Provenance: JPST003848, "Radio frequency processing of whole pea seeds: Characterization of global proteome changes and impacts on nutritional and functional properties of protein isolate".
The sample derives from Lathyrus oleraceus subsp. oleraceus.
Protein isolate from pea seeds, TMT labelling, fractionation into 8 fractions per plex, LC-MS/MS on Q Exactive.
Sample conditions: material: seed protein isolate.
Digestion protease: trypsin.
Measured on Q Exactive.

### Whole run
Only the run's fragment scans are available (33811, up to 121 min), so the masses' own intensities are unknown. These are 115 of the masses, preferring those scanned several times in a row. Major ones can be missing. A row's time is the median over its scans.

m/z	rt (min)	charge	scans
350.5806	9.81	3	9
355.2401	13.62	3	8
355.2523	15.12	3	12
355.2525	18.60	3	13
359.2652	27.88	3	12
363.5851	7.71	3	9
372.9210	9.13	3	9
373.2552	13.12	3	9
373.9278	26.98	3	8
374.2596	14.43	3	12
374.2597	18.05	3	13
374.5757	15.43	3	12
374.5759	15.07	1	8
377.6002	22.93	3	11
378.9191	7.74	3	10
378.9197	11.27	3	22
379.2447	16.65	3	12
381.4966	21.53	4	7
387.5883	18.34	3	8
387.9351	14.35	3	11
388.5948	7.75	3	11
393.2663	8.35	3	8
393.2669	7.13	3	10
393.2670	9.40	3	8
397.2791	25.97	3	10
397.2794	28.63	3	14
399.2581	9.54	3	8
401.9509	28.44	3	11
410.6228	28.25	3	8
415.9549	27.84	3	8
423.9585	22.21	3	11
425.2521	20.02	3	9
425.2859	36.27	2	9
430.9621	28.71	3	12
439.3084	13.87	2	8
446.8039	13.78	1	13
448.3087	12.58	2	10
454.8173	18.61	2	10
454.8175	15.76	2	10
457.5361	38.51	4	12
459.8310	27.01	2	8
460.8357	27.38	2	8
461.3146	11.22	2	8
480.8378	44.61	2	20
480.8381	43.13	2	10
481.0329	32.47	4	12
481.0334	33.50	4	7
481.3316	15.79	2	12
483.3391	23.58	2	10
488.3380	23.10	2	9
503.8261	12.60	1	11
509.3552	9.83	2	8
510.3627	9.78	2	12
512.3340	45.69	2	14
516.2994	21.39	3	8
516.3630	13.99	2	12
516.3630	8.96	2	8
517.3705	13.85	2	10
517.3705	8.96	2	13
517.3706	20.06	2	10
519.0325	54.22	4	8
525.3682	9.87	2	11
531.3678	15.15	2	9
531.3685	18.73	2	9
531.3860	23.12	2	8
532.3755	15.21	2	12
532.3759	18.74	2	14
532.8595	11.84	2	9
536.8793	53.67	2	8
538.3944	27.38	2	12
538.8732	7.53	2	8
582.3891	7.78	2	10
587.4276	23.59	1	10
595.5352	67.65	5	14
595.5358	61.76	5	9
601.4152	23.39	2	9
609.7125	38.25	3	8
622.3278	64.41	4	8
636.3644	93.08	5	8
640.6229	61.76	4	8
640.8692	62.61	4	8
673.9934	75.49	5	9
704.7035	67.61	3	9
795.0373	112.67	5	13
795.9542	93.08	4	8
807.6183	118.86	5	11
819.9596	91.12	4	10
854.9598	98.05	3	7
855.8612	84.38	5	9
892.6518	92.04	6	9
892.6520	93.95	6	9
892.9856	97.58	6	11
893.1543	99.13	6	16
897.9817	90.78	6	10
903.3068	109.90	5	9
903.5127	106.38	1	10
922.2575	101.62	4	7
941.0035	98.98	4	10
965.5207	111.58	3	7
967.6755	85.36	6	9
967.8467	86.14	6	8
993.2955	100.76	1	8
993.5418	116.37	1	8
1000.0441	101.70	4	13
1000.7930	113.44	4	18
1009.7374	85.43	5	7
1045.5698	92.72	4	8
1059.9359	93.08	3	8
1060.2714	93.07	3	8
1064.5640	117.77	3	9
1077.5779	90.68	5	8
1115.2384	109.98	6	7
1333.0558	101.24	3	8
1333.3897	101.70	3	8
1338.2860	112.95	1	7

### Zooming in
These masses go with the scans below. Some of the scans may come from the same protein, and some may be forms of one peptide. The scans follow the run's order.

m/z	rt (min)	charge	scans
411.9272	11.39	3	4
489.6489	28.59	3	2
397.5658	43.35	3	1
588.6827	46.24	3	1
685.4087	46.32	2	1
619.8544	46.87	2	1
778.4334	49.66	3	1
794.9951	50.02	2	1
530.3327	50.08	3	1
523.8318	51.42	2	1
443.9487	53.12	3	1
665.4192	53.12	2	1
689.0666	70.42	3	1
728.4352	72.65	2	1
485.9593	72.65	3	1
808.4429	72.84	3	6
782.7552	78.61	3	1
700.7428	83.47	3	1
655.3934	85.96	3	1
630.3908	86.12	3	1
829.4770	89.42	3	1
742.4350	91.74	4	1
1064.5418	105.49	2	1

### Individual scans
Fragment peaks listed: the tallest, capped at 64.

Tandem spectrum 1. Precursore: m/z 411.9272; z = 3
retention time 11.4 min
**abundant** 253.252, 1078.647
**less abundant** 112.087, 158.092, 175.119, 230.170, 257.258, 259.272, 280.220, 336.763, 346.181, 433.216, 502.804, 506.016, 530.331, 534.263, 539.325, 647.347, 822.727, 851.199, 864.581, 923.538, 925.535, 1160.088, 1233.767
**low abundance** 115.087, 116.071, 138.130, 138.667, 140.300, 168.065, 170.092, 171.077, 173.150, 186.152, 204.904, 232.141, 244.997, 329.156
Annotated peaks: 112.087 = imm(R-NH3), 158.092 = y1-NH3, 175.119 = y1, 230.170 = whole tag, 232.141 = y2, 329.156 = y3-NH3, 346.181 = y3, 433.216 = y4, 530.331 = b6++, 534.263 = y5, 647.347 = y6, 1233.767 = prec
Match: (tmt)-K(tmt)ITSNGR [99%]
Source protein: a variant or close relative of Protein component of the small (40S) ribosomal subunit (KIW84_044808, A0A9D5ATF0)

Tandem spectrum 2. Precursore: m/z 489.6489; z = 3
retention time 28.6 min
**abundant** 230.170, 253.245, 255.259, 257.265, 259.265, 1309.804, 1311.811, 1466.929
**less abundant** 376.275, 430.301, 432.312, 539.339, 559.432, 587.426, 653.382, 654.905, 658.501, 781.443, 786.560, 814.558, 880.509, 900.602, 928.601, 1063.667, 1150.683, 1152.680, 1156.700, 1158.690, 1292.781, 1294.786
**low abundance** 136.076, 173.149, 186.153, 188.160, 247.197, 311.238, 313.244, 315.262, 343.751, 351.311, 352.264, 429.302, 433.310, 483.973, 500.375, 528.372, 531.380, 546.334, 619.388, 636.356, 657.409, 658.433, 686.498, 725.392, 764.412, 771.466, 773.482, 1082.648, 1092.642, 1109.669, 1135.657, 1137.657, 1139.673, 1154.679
Annotated peaks: 136.076 = imm(Y), 230.170 = whole tag, 343.751 = b2++, 376.275 = y1, 483.973 = prec-NH3+++, 539.339 = y2, 546.334 = b6++, 636.356 = y3-NH3, 653.382 = y3, 658.501 = a2, 686.498 = b2, 764.412 = y5-NH3, 781.443 = y5, 786.560 = a4, 814.558 = b4, 900.602 = a5, 928.601 = b5, 1466.929 = prec
Match: (tmt)-VK(tmt)AGNYK(tmt) [30%] / another sequence or form [70%]
Source protein: KOW domain-containing protein (KIW84_066158, A0A9D5AB93), if the peptide is right

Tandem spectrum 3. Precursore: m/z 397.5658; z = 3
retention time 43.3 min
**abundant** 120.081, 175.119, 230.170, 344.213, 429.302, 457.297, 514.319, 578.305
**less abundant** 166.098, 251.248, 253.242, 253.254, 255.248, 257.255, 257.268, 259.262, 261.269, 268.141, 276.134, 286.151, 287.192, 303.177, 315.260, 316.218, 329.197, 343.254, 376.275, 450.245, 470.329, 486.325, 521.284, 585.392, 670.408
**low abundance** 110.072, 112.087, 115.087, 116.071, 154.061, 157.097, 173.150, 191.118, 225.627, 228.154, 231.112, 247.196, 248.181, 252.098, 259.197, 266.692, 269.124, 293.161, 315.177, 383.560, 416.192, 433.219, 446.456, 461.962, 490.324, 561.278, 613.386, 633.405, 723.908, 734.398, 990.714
Annotated peaks: 112.087 = imm(R-NH3), 120.081 = imm(F), 157.097 = int GV, 175.119 = y1, 225.627 = y3++, 230.170 = whole tag, 259.197 = a1, 276.134 = int FQ, 286.151 = y2-NH3, 287.192 = b1, 303.177 = y2, 316.218 = a2, 344.213 = b2, 429.302 = a3, 433.219 = y3-NH3, 450.245 = y3, 457.297 = b3, 486.325 = a4, 514.319 = b4, 521.284 = y4, 561.278 = y5-NH3, 578.305 = y5, 585.392 = a5, 613.386 = b5, 670.408 = b6, 734.398 = y7
Match: (tmt)-GGLGVGAFQR [99%]
Source protein: Protein component of the small (40S) ribosomal subunit (KIW84_044808, A0A9D5ATF0)

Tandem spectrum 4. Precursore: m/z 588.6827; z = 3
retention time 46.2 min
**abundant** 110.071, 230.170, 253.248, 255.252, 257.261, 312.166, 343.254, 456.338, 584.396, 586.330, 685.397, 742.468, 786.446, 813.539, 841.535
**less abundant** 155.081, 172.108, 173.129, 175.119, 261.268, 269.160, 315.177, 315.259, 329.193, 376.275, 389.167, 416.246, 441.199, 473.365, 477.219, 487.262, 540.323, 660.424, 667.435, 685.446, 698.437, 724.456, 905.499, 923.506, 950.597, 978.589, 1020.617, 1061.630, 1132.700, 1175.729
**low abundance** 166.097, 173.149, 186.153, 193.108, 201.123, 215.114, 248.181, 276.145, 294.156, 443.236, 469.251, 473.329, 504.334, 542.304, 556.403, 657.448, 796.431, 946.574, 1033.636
Annotated peaks: 110.071 = imm(H), 155.081 = int PG, 173.129 = int TV-CO, 175.119 = y1, 201.123 = int TV, 215.114 = y2-NH3, 230.170 = whole tag, 294.156 = int GVH, 312.166 = y3-NH3, 315.259 = a1, 329.193 = y3, 343.254 = b1, 456.338 = b2, 469.251 = y5-H2O, 487.262 = y5, 540.323 = b8++, 556.403 = a3, 584.396 = b3, 586.330 = y6, 657.448 = a4, 667.435 = b4-H2O, 685.397 = y7, 685.446 = b4, 724.456 = b5-H2O, 742.468 = b5, 786.446 = y8, 813.539 = a6, 841.535 = b6, 905.499 = y9-H2O, 923.506 = y9, 950.597 = a7, 978.589 = b7, 1061.630 = b8-H2O
Match: (tmt)-ILQTGVHTVVGTPGR [99%]
Source protein: a variant or close relative of RNA helicase (KIW84_013648, Q8H1A5)

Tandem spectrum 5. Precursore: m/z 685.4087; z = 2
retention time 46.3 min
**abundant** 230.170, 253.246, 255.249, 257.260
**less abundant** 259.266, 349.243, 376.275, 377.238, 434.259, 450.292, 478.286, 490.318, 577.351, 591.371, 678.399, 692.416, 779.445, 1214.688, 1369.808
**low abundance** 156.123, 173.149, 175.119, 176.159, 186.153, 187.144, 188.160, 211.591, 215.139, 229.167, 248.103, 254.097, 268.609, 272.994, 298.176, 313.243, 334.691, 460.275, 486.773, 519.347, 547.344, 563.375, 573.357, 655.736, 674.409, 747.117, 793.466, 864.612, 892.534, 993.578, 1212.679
Annotated peaks: 230.170 = whole tag, 349.243 = a1, 376.275 = y1, 377.238 = b1, 450.292 = a2, 460.275 = b2-H2O, 478.286 = b2, 490.318 = y2, 563.375 = a3, 573.357 = b3-H2O, 577.351 = y3, 591.371 = b3, 674.409 = b4-H2O, 678.399 = y4, 692.416 = b4, 779.445 = y5, 793.466 = b5, 892.534 = y6, 993.578 = y7, 1369.808 = prec
Match: (tmt)-FTITTSNK(tmt) [99%]
Source protein: Signal peptidase complex subunit 3 (KIW84_055731, A0A9D4WYY2)

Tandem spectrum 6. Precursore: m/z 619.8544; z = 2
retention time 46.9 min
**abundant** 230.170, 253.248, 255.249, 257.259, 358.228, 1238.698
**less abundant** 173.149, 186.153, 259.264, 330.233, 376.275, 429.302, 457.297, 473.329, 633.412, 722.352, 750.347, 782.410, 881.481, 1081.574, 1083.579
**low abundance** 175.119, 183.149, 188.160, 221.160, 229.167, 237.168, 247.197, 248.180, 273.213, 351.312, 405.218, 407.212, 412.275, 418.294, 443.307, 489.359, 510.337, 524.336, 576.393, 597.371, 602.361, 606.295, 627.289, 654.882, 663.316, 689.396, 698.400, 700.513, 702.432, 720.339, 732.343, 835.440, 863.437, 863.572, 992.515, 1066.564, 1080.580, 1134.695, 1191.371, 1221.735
Annotated peaks: 230.170 = whole tag, 330.233 = a1, 358.228 = b1, 376.275 = y1, 429.302 = a2, 457.297 = b2, 489.359 = y2, 576.393 = y3, 606.295 = b3, 633.412 = y4, 663.316 = b4, 722.352 = a5, 732.343 = b5-H2O, 750.347 = b5, 782.410 = y5, 835.440 = a6, 863.437 = b6, 881.481 = y6, 1238.698 = prec
Match: [+229.1629]-QVC[+45.9877]GSLK[+229.1629] [90%]
Source protein: ATP synthase subunit alpha, mitochondrial (ATPA, P05493)

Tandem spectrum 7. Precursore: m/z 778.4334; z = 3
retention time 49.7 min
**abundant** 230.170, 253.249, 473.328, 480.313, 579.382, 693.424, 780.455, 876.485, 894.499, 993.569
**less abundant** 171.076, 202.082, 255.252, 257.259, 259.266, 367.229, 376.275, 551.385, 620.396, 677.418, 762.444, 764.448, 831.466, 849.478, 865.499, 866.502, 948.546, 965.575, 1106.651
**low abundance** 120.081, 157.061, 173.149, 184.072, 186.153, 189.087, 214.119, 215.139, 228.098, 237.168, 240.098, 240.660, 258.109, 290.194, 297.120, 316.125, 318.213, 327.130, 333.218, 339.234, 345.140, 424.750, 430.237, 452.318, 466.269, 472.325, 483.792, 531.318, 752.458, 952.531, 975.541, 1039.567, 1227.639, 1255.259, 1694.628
Annotated peaks: 120.081 = imm(F), 171.076 = int TS-H2O, 184.072 = int NS-H2O, 189.087 = int TS, 202.082 = int NS, 214.119 = int VN, 215.139 = int IT, 230.170 = whole tag, 237.168 = y2++, 240.660 = b2++, 290.194 = b3++, 316.125 = int NSN, 339.234 = a1, 367.229 = b1, 376.275 = y1, 452.318 = a2, 473.328 = y2, 480.313 = b2, 551.385 = a3, 579.382 = b3, 620.396 = y3, 677.418 = y4, 693.424 = b4, 752.458 = a5, 762.444 = b5-H2O, 764.448 = y5, 780.455 = b5, 865.499 = y6, 866.502 = a6, 876.485 = b6-H2O, 894.499 = b6, 952.531 = y7, 965.575 = a7, 993.569 = b7, 1039.567 = y8, 1106.651 = b8, 1227.639 = y10
Match: (tmt)-HLVNSNVITSSSTSGFPK(tmt) [99%]
Source protein: Probable 6-phosphogluconolactonase (KIW84_052301, A0A9D4WRB9)

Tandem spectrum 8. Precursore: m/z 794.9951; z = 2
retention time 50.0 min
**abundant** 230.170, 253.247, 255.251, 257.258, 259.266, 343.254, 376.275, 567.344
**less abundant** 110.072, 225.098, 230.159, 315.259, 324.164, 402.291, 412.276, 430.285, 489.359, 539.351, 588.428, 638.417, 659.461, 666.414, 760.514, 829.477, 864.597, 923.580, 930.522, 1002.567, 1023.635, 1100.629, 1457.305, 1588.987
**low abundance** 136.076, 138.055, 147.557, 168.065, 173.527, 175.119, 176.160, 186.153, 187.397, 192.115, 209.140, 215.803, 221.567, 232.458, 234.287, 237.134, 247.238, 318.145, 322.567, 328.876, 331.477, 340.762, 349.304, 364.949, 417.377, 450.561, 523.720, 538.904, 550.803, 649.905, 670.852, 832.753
Annotated peaks: 110.072 = imm(H), 136.076 = imm(Y), 230.170 = whole tag, 315.259 = a1, 324.164 = int SHV, 343.254 = b1, 376.275 = y1, 402.291 = a2, 412.276 = b2-H2O, 430.285 = b2, 489.359 = y2, 539.351 = a3, 567.344 = b3, 588.428 = y3, 638.417 = a4, 659.461 = y4, 666.414 = b4, 760.514 = y5, 829.477 = b5, 923.580 = y6, 930.522 = b6, 1100.629 = b8, 1588.987 = prec
Match: (tmt)-LSHVYTAVLK(tmt) [99%]
Source protein: Calnexin homolog (O82709)

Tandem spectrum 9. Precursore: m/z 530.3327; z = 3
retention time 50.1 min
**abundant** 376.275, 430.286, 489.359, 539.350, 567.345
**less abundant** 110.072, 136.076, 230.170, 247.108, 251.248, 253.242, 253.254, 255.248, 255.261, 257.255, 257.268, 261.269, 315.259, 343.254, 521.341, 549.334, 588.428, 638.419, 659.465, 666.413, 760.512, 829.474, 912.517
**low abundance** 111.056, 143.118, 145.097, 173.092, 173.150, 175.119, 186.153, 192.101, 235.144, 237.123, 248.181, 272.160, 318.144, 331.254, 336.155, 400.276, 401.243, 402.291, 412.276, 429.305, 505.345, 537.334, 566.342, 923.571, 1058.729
The same neutral mass as scan 8, in a different charge state and at about the same time. Shared peaks include scan 8's b4, b5, y1, y2, y3, y4, y5 and y6.
Annotated peaks: 110.072 = imm(H), 136.076 = imm(Y), 145.097 = int TA-CO, 173.092 = int TA, 230.170 = whole tag, 272.160 = int TAV, 315.259 = a1, 318.144 = int YTA-H2O, 336.155 = int YTA, 343.254 = b1, 376.275 = y1, 402.291 = a2, 412.276 = b2-H2O, 430.286 = b2, 489.359 = y2, 539.350 = a3, 549.334 = b3-H2O, 567.345 = b3, 588.428 = y3, 638.419 = a4, 659.465 = y4, 666.413 = b4, 760.512 = y5, 829.474 = b5, 912.517 = b6-H2O, 923.571 = y6
Match: (tmt)-LSHVYTAVLK(tmt) [99%]
Source protein: Calnexin homolog (O82709)

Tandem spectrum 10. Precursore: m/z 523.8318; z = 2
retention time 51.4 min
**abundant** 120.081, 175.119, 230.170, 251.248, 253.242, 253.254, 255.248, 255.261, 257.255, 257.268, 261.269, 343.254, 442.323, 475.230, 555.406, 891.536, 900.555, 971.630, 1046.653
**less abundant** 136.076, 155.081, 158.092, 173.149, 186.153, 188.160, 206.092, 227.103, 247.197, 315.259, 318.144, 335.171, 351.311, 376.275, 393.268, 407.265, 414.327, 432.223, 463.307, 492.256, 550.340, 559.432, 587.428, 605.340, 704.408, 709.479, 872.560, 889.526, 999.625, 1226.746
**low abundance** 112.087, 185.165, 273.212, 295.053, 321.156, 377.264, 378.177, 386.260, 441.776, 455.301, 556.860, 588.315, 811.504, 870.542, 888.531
Annotated peaks: 112.087 = imm(R-NH3), 136.076 = imm(Y), 158.092 = y1-NH3, 175.119 = y1, 230.170 = whole tag, 315.259 = a1, 318.144 = int PGY, 321.156 = y2-NH3, 343.254 = b1, 378.177 = y3-NH3, 414.327 = a2, 442.323 = b2, 475.230 = y4-NH3, 492.256 = y4, 555.406 = b3, 588.315 = y5-NH3, 605.340 = y5, 704.408 = y6, 709.479 = b5, 1046.653 = prec
Match: (tmt)-IVLPGYR [99%]
Source protein: Signal peptidase complex subunit 3 (KIW84_055731, A0A9D4WYY2)

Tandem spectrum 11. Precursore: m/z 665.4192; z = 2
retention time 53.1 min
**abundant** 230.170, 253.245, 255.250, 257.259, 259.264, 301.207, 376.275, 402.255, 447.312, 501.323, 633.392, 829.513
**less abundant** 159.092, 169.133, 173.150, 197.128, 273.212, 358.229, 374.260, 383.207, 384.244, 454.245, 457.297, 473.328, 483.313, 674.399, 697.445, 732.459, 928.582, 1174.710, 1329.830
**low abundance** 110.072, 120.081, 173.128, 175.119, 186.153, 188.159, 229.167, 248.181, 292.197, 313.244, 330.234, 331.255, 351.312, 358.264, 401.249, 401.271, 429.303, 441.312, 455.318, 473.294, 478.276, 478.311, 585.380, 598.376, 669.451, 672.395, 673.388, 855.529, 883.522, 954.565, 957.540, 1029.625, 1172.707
Annotated peaks: 159.092 = imm(W), 169.133 = int VP-CO, 197.128 = int VP, 230.170 = whole tag, 273.212 = a1, 301.207 = b1, 358.264 = y1-H2O, 374.260 = a2, 376.275 = y1, 383.207 = int PVW, 384.244 = b2-H2O, 402.255 = b2, 429.303 = y2-H2O, 447.312 = y2, 454.245 = int PVWA, 473.328 = a3, 483.313 = b3-H2O, 501.323 = b3, 598.376 = b4, 633.392 = y3, 669.451 = a5, 697.445 = b5, 732.459 = y4, 829.513 = y5, 855.529 = a6, 883.522 = b6, 928.582 = y6, 954.565 = b7, 1029.625 = y7, 1329.830 = prec
Match: (tmt)-ATVPVWAK(tmt) [99%]
Source protein: dihydropyrimidine dehydrogenase (NADP(+)) (KIW84_010769, A0A9D4YPW3)

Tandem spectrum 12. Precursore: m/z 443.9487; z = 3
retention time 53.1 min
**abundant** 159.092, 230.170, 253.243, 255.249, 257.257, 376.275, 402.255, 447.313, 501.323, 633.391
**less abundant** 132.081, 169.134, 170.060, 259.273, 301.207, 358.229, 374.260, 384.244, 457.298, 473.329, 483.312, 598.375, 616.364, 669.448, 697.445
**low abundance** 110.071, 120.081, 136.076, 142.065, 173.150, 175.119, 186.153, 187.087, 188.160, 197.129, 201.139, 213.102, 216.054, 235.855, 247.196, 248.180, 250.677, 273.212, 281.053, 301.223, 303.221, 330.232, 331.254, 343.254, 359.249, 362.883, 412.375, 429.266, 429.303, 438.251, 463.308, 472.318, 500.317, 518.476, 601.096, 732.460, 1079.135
Same neutral mass as scan 11, at another charge and at about the same time. Recurring here: that scan's b2, b3, b4, b5, y1, y2, y3 and y4.
Annotated peaks: 159.092 = imm(W), 169.134 = int VP-CO, 197.129 = int VP, 230.170 = whole tag, 273.212 = a1, 301.207 = b1, 359.249 = y1-NH3, 374.260 = a2, 376.275 = y1, 384.244 = b2-H2O, 402.255 = b2, 429.303 = y2-H2O, 447.313 = y2, 473.329 = a3, 483.312 = b3-H2O, 501.323 = b3, 598.375 = b4, 616.364 = y3-NH3, 633.391 = y3, 669.448 = a5, 697.445 = b5, 732.460 = y4
Match: (tmt)-ATVPVWAK(tmt) [99%]
Source protein: dihydropyrimidine dehydrogenase (NADP(+)) (KIW84_010769, A0A9D4YPW3)

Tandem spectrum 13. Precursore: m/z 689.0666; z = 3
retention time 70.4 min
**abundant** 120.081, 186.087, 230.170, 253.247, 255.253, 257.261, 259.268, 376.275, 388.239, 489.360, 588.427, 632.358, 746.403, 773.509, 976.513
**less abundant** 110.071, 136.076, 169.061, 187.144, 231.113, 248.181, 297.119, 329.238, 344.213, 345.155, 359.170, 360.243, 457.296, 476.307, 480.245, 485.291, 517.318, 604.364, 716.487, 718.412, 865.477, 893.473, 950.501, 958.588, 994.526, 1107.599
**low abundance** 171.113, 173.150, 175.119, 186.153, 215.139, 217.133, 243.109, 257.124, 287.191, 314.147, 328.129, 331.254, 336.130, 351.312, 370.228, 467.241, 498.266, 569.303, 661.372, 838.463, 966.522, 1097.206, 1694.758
Annotated peaks: 120.081 = imm(F), 171.113 = int LG, 186.087 = int GQ, 187.144 = int TL-CO, 215.139 = int TL, 230.170 = whole tag, 243.109 = int GQG, 287.191 = b1, 314.147 = int QGQ, 359.170 = int PFN, 360.243 = a2, 370.228 = b2-H2O, 376.275 = y1, 388.239 = b2, 457.296 = a3, 485.291 = b3, 489.360 = y2, 588.427 = y3, 604.364 = a4, 632.358 = b4, 716.487 = y4, 718.412 = a5, 746.403 = b5, 773.509 = y5, 865.477 = a6, 893.473 = b6, 958.588 = y7, 966.522 = a7, 976.513 = b7-H2O, 994.526 = b7, 1107.599 = b8
Match: (tmt)-GTPFNFTLGQGQVIK(tmt) [99%]
Source protein: peptidylprolyl isomerase (KIW84_046116, A0A9D4XQM5)

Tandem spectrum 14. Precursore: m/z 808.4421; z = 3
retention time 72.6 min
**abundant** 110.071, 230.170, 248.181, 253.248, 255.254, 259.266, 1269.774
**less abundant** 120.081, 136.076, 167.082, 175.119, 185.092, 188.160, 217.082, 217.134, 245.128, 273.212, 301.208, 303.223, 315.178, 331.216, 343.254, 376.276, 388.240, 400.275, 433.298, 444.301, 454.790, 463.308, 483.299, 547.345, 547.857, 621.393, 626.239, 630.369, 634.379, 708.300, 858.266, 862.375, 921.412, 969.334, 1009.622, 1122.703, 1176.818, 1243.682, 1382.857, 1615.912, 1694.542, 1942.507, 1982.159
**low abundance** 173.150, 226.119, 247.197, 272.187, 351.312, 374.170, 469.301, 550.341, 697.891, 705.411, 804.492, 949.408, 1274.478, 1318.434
Annotated peaks: none
Match: no peptide assigned

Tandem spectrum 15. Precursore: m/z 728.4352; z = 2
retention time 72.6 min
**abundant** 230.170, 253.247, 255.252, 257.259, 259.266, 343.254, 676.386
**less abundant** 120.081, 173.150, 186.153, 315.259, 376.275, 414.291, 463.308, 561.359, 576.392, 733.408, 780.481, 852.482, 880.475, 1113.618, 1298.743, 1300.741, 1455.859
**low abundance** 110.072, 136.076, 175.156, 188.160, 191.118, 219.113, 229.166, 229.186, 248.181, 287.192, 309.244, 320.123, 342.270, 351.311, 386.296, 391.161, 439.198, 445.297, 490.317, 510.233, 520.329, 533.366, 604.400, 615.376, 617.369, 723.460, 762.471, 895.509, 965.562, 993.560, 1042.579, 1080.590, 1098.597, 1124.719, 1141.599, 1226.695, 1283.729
Annotated peaks: 120.081 = imm(F), 230.170 = whole tag, 315.259 = a1, 320.123 = int FDG, 343.254 = b1, 376.275 = y1, 386.296 = a2, 391.161 = int AFDG, 414.291 = b2, 445.297 = y2-H2O, 463.308 = y2, 533.366 = a3, 561.359 = b3, 576.392 = y3, 676.386 = b4, 723.460 = y4, 733.408 = b5, 762.471 = y5-H2O, 780.481 = y5, 852.482 = a6, 880.475 = b6, 895.509 = y6, 965.562 = a7, 993.560 = b7, 1042.579 = y7, 1080.590 = b8, 1113.618 = y8, 1455.859 = prec
Match: (tmt)-LAFDGFLSK(tmt) [99%]
Source protein: Probable 6-phosphogluconolactonase (KIW84_052301, A0A9D4WRB9)

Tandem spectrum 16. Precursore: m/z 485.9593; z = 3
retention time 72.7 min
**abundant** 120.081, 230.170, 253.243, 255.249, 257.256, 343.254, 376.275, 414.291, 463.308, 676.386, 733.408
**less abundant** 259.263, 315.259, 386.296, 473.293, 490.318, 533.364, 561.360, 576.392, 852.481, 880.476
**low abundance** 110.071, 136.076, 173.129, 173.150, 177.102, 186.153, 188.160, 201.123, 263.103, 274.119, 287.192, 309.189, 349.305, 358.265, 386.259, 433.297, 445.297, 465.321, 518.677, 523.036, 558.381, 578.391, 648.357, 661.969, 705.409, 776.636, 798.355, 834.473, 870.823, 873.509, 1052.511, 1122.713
The same neutral mass as scan 15, at another charge and at about the same time. The peaks in common include scan 15's b2, b3, b4, b5, b6, y1, y2 and y3.
Annotated peaks: 120.081 = imm(F), 173.129 = int LS-CO, 201.123 = int LS, 230.170 = whole tag, 263.103 = int FD, 315.259 = a1, 343.254 = b1, 358.265 = y1-H2O, 376.275 = y1, 386.296 = a2, 414.291 = b2, 445.297 = y2-H2O, 463.308 = y2, 533.364 = a3, 558.381 = y3-H2O, 561.360 = b3, 576.392 = y3, 676.386 = b4, 705.409 = a5, 733.408 = b5, 852.481 = a6, 880.476 = b6
Match: (tmt)-LAFDGFLSK(tmt) [99%]
Source protein: Probable 6-phosphogluconolactonase (KIW84_052301, A0A9D4WRB9)

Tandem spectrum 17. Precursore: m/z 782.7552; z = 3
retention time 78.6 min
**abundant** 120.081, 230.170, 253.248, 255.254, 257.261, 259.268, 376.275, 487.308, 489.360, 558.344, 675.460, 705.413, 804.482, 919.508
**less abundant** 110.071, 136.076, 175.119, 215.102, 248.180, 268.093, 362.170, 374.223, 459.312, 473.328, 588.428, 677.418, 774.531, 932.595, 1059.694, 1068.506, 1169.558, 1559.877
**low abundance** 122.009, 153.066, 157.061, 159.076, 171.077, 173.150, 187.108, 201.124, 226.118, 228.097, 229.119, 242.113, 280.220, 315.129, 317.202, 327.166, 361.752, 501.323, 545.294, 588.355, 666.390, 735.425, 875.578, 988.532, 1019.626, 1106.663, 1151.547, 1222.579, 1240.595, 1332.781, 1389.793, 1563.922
Annotated peaks: 120.081 = imm(F), 159.076 = int AS, 187.108 = int VS, 201.124 = int TV, 215.102 = int VD, 230.170 = whole tag, 317.202 = b1, 362.170 = int FVD, 374.223 = b2, 376.275 = y1, 459.312 = a3, 487.308 = b3, 489.360 = y2, 558.344 = b4, 588.428 = y3, 675.460 = y4, 677.418 = a5, 705.413 = b5, 774.531 = y5, 804.482 = b6, 875.578 = y6, 919.508 = b7, 932.595 = y7, 1019.626 = y8, 1068.506 = b8, 1106.663 = y9, 1151.547 = b9-H2O, 1169.558 = b9, 1222.579 = b10-H2O, 1240.595 = b10
Match: [+229.1629]-SGLAFVDC[+45.9877]TASSGTVSVLK[+229.1629] [90%]
Source protein: Homoserine dehydrogenase (KIW84_053268, A0A9D4WQ07)

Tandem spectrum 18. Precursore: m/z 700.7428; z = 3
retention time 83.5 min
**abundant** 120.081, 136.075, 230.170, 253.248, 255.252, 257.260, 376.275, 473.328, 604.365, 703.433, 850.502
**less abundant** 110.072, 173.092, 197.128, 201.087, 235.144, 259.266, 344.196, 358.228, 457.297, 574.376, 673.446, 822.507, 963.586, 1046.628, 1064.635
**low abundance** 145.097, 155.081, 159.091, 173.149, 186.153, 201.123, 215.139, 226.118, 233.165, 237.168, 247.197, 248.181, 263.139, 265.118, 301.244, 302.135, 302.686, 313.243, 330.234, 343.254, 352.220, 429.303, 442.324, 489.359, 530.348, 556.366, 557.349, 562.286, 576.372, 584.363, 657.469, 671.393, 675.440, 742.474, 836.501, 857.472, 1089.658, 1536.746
Annotated peaks: 120.081 = imm(F), 136.075 = imm(Y), 145.097 = int TA-CO, 155.081 = int TA-H2O, 173.092 = int TA, 197.128 = int LT-H2O, 201.087 = int AE, 201.123 = int VT, 215.139 = int LT, 230.170 = whole tag, 235.144 = int YV-CO, 237.168 = y2++, 263.139 = int YV, 302.135 = int TAE, 330.234 = a1, 358.228 = b1, 376.275 = y1, 429.303 = a2, 457.297 = b2, 473.328 = y2, 556.366 = y3-H2O, 557.349 = y3-NH3, 574.376 = y3, 576.372 = a3, 604.365 = b3, 673.446 = y4, 675.440 = a4, 703.433 = b4, 822.507 = a5, 836.501 = y5, 850.502 = b5, 963.586 = b6, 1046.628 = b7-H2O, 1064.635 = b7
Match: (tmt)-QVFVFLTAEYVTPK(tmt) [99%]
Source protein: Signal peptidase complex subunit 3 (KIW84_055731, A0A9D4WYY2)

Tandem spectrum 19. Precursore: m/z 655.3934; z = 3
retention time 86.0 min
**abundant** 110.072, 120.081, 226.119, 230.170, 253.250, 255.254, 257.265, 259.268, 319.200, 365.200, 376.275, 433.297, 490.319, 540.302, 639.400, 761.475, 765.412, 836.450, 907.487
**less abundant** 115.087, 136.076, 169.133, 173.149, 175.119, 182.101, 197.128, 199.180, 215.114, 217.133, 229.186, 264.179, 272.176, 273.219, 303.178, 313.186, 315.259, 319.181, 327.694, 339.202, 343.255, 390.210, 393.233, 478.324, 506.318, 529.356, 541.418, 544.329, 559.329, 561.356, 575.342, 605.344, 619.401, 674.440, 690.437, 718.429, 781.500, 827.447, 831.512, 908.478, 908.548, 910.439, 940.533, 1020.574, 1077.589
Annotated peaks: 120.081 = imm(F), 136.076 = imm(Y), 230.170 = whole tag, 303.178 = y3++, 376.275 = y1, 393.233 = b1, 490.319 = y2, 540.302 = b2, 605.344 = y3, 718.429 = y4, 765.412 = b4, 831.512 = y5, 836.450 = b5, 907.487 = b6, 1020.574 = b7
Match: (tmt)-YFPQAAILLLDNK(tmt) [99%]
Source protein: MPN domain-containing protein (KIW84_020152, A0A9D4Y6M4)

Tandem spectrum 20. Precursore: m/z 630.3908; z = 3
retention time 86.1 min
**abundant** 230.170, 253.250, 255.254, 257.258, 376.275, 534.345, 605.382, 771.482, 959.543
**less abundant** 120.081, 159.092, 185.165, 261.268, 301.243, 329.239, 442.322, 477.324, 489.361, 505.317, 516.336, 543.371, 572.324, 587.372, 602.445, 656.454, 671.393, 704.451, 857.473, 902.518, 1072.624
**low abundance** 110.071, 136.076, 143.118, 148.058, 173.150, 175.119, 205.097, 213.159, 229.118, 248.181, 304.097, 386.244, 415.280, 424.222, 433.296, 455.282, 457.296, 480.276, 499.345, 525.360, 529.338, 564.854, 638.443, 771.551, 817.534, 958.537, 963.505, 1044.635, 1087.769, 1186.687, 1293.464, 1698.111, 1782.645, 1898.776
Annotated peaks: 185.165 = int LV-CO, 213.159 = int LV, 229.118 = int LD, 230.170 = whole tag, 301.243 = a1, 304.097 = int DMG, 329.239 = b1, 376.275 = y1, 442.322 = b2, 457.296 = y7-NH3++, 477.324 = y2, 516.336 = y3-H2O, 525.360 = b3-H2O, 534.345 = y3, 543.371 = b3, 587.372 = y4-H2O, 605.382 = y4, 638.443 = b4-H2O, 656.454 = b4, 704.451 = y5, 771.482 = b5, 817.534 = y6, 902.518 = b6, 959.543 = b7, 1044.635 = a8, 1072.624 = b8
Match: (tmt)-VITLDMGLLVAGTK(tmt) [99%]
Source protein: Chaperone protein ClpC, chloroplastic (P35100)

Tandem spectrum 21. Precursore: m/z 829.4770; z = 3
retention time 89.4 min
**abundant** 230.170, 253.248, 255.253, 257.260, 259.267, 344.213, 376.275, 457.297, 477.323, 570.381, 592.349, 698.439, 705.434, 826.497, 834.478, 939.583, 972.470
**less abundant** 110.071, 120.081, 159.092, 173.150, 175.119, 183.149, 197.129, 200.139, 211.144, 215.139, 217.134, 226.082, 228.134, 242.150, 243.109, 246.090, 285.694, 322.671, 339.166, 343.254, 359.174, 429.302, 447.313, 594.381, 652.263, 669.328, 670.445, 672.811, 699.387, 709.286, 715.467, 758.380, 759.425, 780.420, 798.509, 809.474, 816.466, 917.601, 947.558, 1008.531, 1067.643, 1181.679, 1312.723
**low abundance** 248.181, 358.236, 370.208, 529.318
Annotated peaks: 200.139 = int NL-CO, 228.134 = int NL, 230.170 = whole tag, 242.150 = int LQ, 243.109 = int QN, 246.090 = int NM, 344.213 = b1, 359.174 = int MNL, 370.208 = int LQQ, 376.275 = y1, 429.302 = a2, 457.297 = b2, 477.323 = y2, 570.381 = b3, 592.349 = y3, 670.445 = a4, 698.439 = b4, 705.434 = y4, 809.474 = b5-NH3, 816.466 = y5-H2O, 826.497 = b5, 834.478 = y5, 939.583 = b6, 947.558 = y6, 1067.643 = b7, 1181.679 = b8, 1312.723 = b9
Match: (tmt)-NILQQLQNMNLIELDTK(tmt) [99%]
Source protein: Protein component of the small (40S) ribosomal subunit (KIW84_044808, A0A9D5ATF0)

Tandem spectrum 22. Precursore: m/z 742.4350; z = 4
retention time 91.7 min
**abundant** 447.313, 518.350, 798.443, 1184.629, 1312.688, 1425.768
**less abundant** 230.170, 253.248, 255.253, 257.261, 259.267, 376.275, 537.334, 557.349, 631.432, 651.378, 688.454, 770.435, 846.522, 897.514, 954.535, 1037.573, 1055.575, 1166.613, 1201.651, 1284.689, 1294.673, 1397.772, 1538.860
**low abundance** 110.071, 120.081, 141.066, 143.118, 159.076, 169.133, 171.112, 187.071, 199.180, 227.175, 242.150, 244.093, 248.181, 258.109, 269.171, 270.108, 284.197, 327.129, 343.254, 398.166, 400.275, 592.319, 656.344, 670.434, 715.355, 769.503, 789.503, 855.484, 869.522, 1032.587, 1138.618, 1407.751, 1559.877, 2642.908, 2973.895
Annotated peaks: 110.071 = imm(H), 120.081 = imm(F), 141.066 = int GT-H2O, 143.118 = int LG-CO, 159.076 = int GT, 171.112 = int LG, 187.071 = int GE, 199.180 = int IL-CO, 227.175 = int IL, 230.170 = whole tag, 242.150 = int QI, 244.093 = int GEG, 258.109 = int EQ, 269.171 = b3++, 284.197 = int LLG, 343.254 = b1, 376.275 = y1, 400.275 = b2, 447.313 = y2, 518.350 = y3, 537.334 = b3, 631.432 = y4, 651.378 = b4, 688.454 = y5, 789.503 = y6, 798.443 = b5, 846.522 = y7, 869.522 = a6, 897.514 = b6, 954.535 = b7, 1032.587 = y9, 1037.573 = b8-H2O, 1055.575 = b8, 1166.613 = b9-H2O, 1184.629 = b9, 1284.689 = a10, 1294.673 = b10-H2O, 1312.688 = b10, 1397.772 = a11, 1407.751 = b11-H2O, 1425.768 = b11, 1538.860 = b12
Match: (tmt)-LGHNFVGTEQILLGLIGEGTGIAAK(tmt) [99%]
Source protein: Chaperone protein ClpC, chloroplastic (P35100)

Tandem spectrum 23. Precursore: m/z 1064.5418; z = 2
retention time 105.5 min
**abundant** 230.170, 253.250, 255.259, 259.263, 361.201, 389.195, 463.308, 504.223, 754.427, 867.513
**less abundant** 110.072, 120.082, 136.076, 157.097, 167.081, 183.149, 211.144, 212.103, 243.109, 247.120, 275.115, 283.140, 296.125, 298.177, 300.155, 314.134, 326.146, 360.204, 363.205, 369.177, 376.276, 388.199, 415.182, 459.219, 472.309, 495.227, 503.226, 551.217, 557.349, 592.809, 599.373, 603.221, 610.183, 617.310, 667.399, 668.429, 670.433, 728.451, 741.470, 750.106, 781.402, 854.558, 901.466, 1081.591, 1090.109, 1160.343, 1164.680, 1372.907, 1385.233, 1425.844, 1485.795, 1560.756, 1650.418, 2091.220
Annotated peaks: none
Match: unknown

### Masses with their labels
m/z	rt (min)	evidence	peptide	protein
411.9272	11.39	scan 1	(tmt)-K(tmt)ITSNGR	a variant or close relative of Protein component of the small (40S) ribosomal subunit (A0A9D5ATF0)
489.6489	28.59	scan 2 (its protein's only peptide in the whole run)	(tmt)-VK(tmt)AGNYK(tmt) (only a guess)	KOW domain-containing protein (A0A9D5AB93), if the peptide is right (rests on one peptide)
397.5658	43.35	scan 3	(tmt)-GGLGVGAFQR	Protein component of the small (40S) ribosomal subunit (A0A9D5ATF0)
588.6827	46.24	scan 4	(tmt)-ILQTGVHTVVGTPGR	a variant or close relative of RNA helicase (Q8H1A5)
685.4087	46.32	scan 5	(tmt)-FTITTSNK(tmt)	Signal peptidase complex subunit 3 (A0A9D4WYY2)
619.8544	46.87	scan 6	[+229.1629]-QVC[+45.9877]GSLK[+229.1629]	ATPA
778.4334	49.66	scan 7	(tmt)-HLVNSNVITSSSTSGFPK(tmt)	Probable 6-phosphogluconolactonase (A0A9D4WRB9)
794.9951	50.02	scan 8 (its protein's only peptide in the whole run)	(tmt)-LSHVYTAVLK(tmt)	Calnexin homolog (O82709) (rests on one peptide)
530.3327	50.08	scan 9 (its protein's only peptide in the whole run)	(tmt)-LSHVYTAVLK(tmt)	Calnexin homolog (O82709) (rests on one peptide)
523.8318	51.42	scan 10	(tmt)-IVLPGYR	Signal peptidase complex subunit 3 (A0A9D4WYY2)
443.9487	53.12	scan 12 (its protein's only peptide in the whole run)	(tmt)-ATVPVWAK(tmt)	dihydropyrimidine dehydrogenase (NADP(+)) (A0A9D4YPW3) (rests on one peptide)
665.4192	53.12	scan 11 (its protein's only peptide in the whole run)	(tmt)-ATVPVWAK(tmt)	dihydropyrimidine dehydrogenase (NADP(+)) (A0A9D4YPW3) (rests on one peptide)
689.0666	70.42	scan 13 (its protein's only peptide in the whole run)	(tmt)-GTPFNFTLGQGQVIK(tmt)	peptidylprolyl isomerase (A0A9D4XQM5) (rests on one peptide)
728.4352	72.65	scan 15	(tmt)-LAFDGFLSK(tmt)	Probable 6-phosphogluconolactonase (A0A9D4WRB9)
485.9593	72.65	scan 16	(tmt)-LAFDGFLSK(tmt)	Probable 6-phosphogluconolactonase (A0A9D4WRB9)
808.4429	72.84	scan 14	no label	-
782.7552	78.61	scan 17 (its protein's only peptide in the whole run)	[+229.1629]-SGLAFVDC[+45.9877]TASSGTVSVLK[+229.1629]	Homoserine dehydrogenase (A0A9D4WQ07) (rests on one peptide)
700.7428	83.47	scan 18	(tmt)-QVFVFLTAEYVTPK(tmt)	Signal peptidase complex subunit 3 (A0A9D4WYY2)
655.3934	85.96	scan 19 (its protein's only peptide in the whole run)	(tmt)-YFPQAAILLLDNK(tmt)	MPN domain-containing protein (A0A9D4Y6M4) (rests on one peptide)
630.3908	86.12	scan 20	(tmt)-VITLDMGLLVAGTK(tmt)	Chaperone protein ClpC, chloroplastic (P35100)
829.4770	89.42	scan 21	(tmt)-NILQQLQNMNLIELDTK(tmt)	Protein component of the small (40S) ribosomal subunit (A0A9D5ATF0)
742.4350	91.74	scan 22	(tmt)-LGHNFVGTEQILLGLIGEGTGIAAK(tmt)	Chaperone protein ClpC, chloroplastic (P35100)
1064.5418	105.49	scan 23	no label	-

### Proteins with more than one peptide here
- Scans 1, 3 and 21: 3 peptides of Protein component of the small (40S) ribosomal subunit (KIW84_044808, A0A9D5ATF0) or of its close relatives.
- Scans 5, 10 and 18: 3 peptides of Signal peptidase complex subunit 3 (KIW84_055731, A0A9D4WYY2). These scans cover residues 79-92, 113-120 and 155-161 of its 167 residues.
- Scans 7, 15 and 16: 2 peptides of Probable 6-phosphogluconolactonase (KIW84_052301, A0A9D4WRB9). These scans cover residues 146-154 and 184-201 of its 309 residues.
- Scans 20 and 22: 2 peptides of Chaperone protein ClpC, chloroplastic (P35100). These scans cover residues 113-137 and 331-344 of its 922 residues.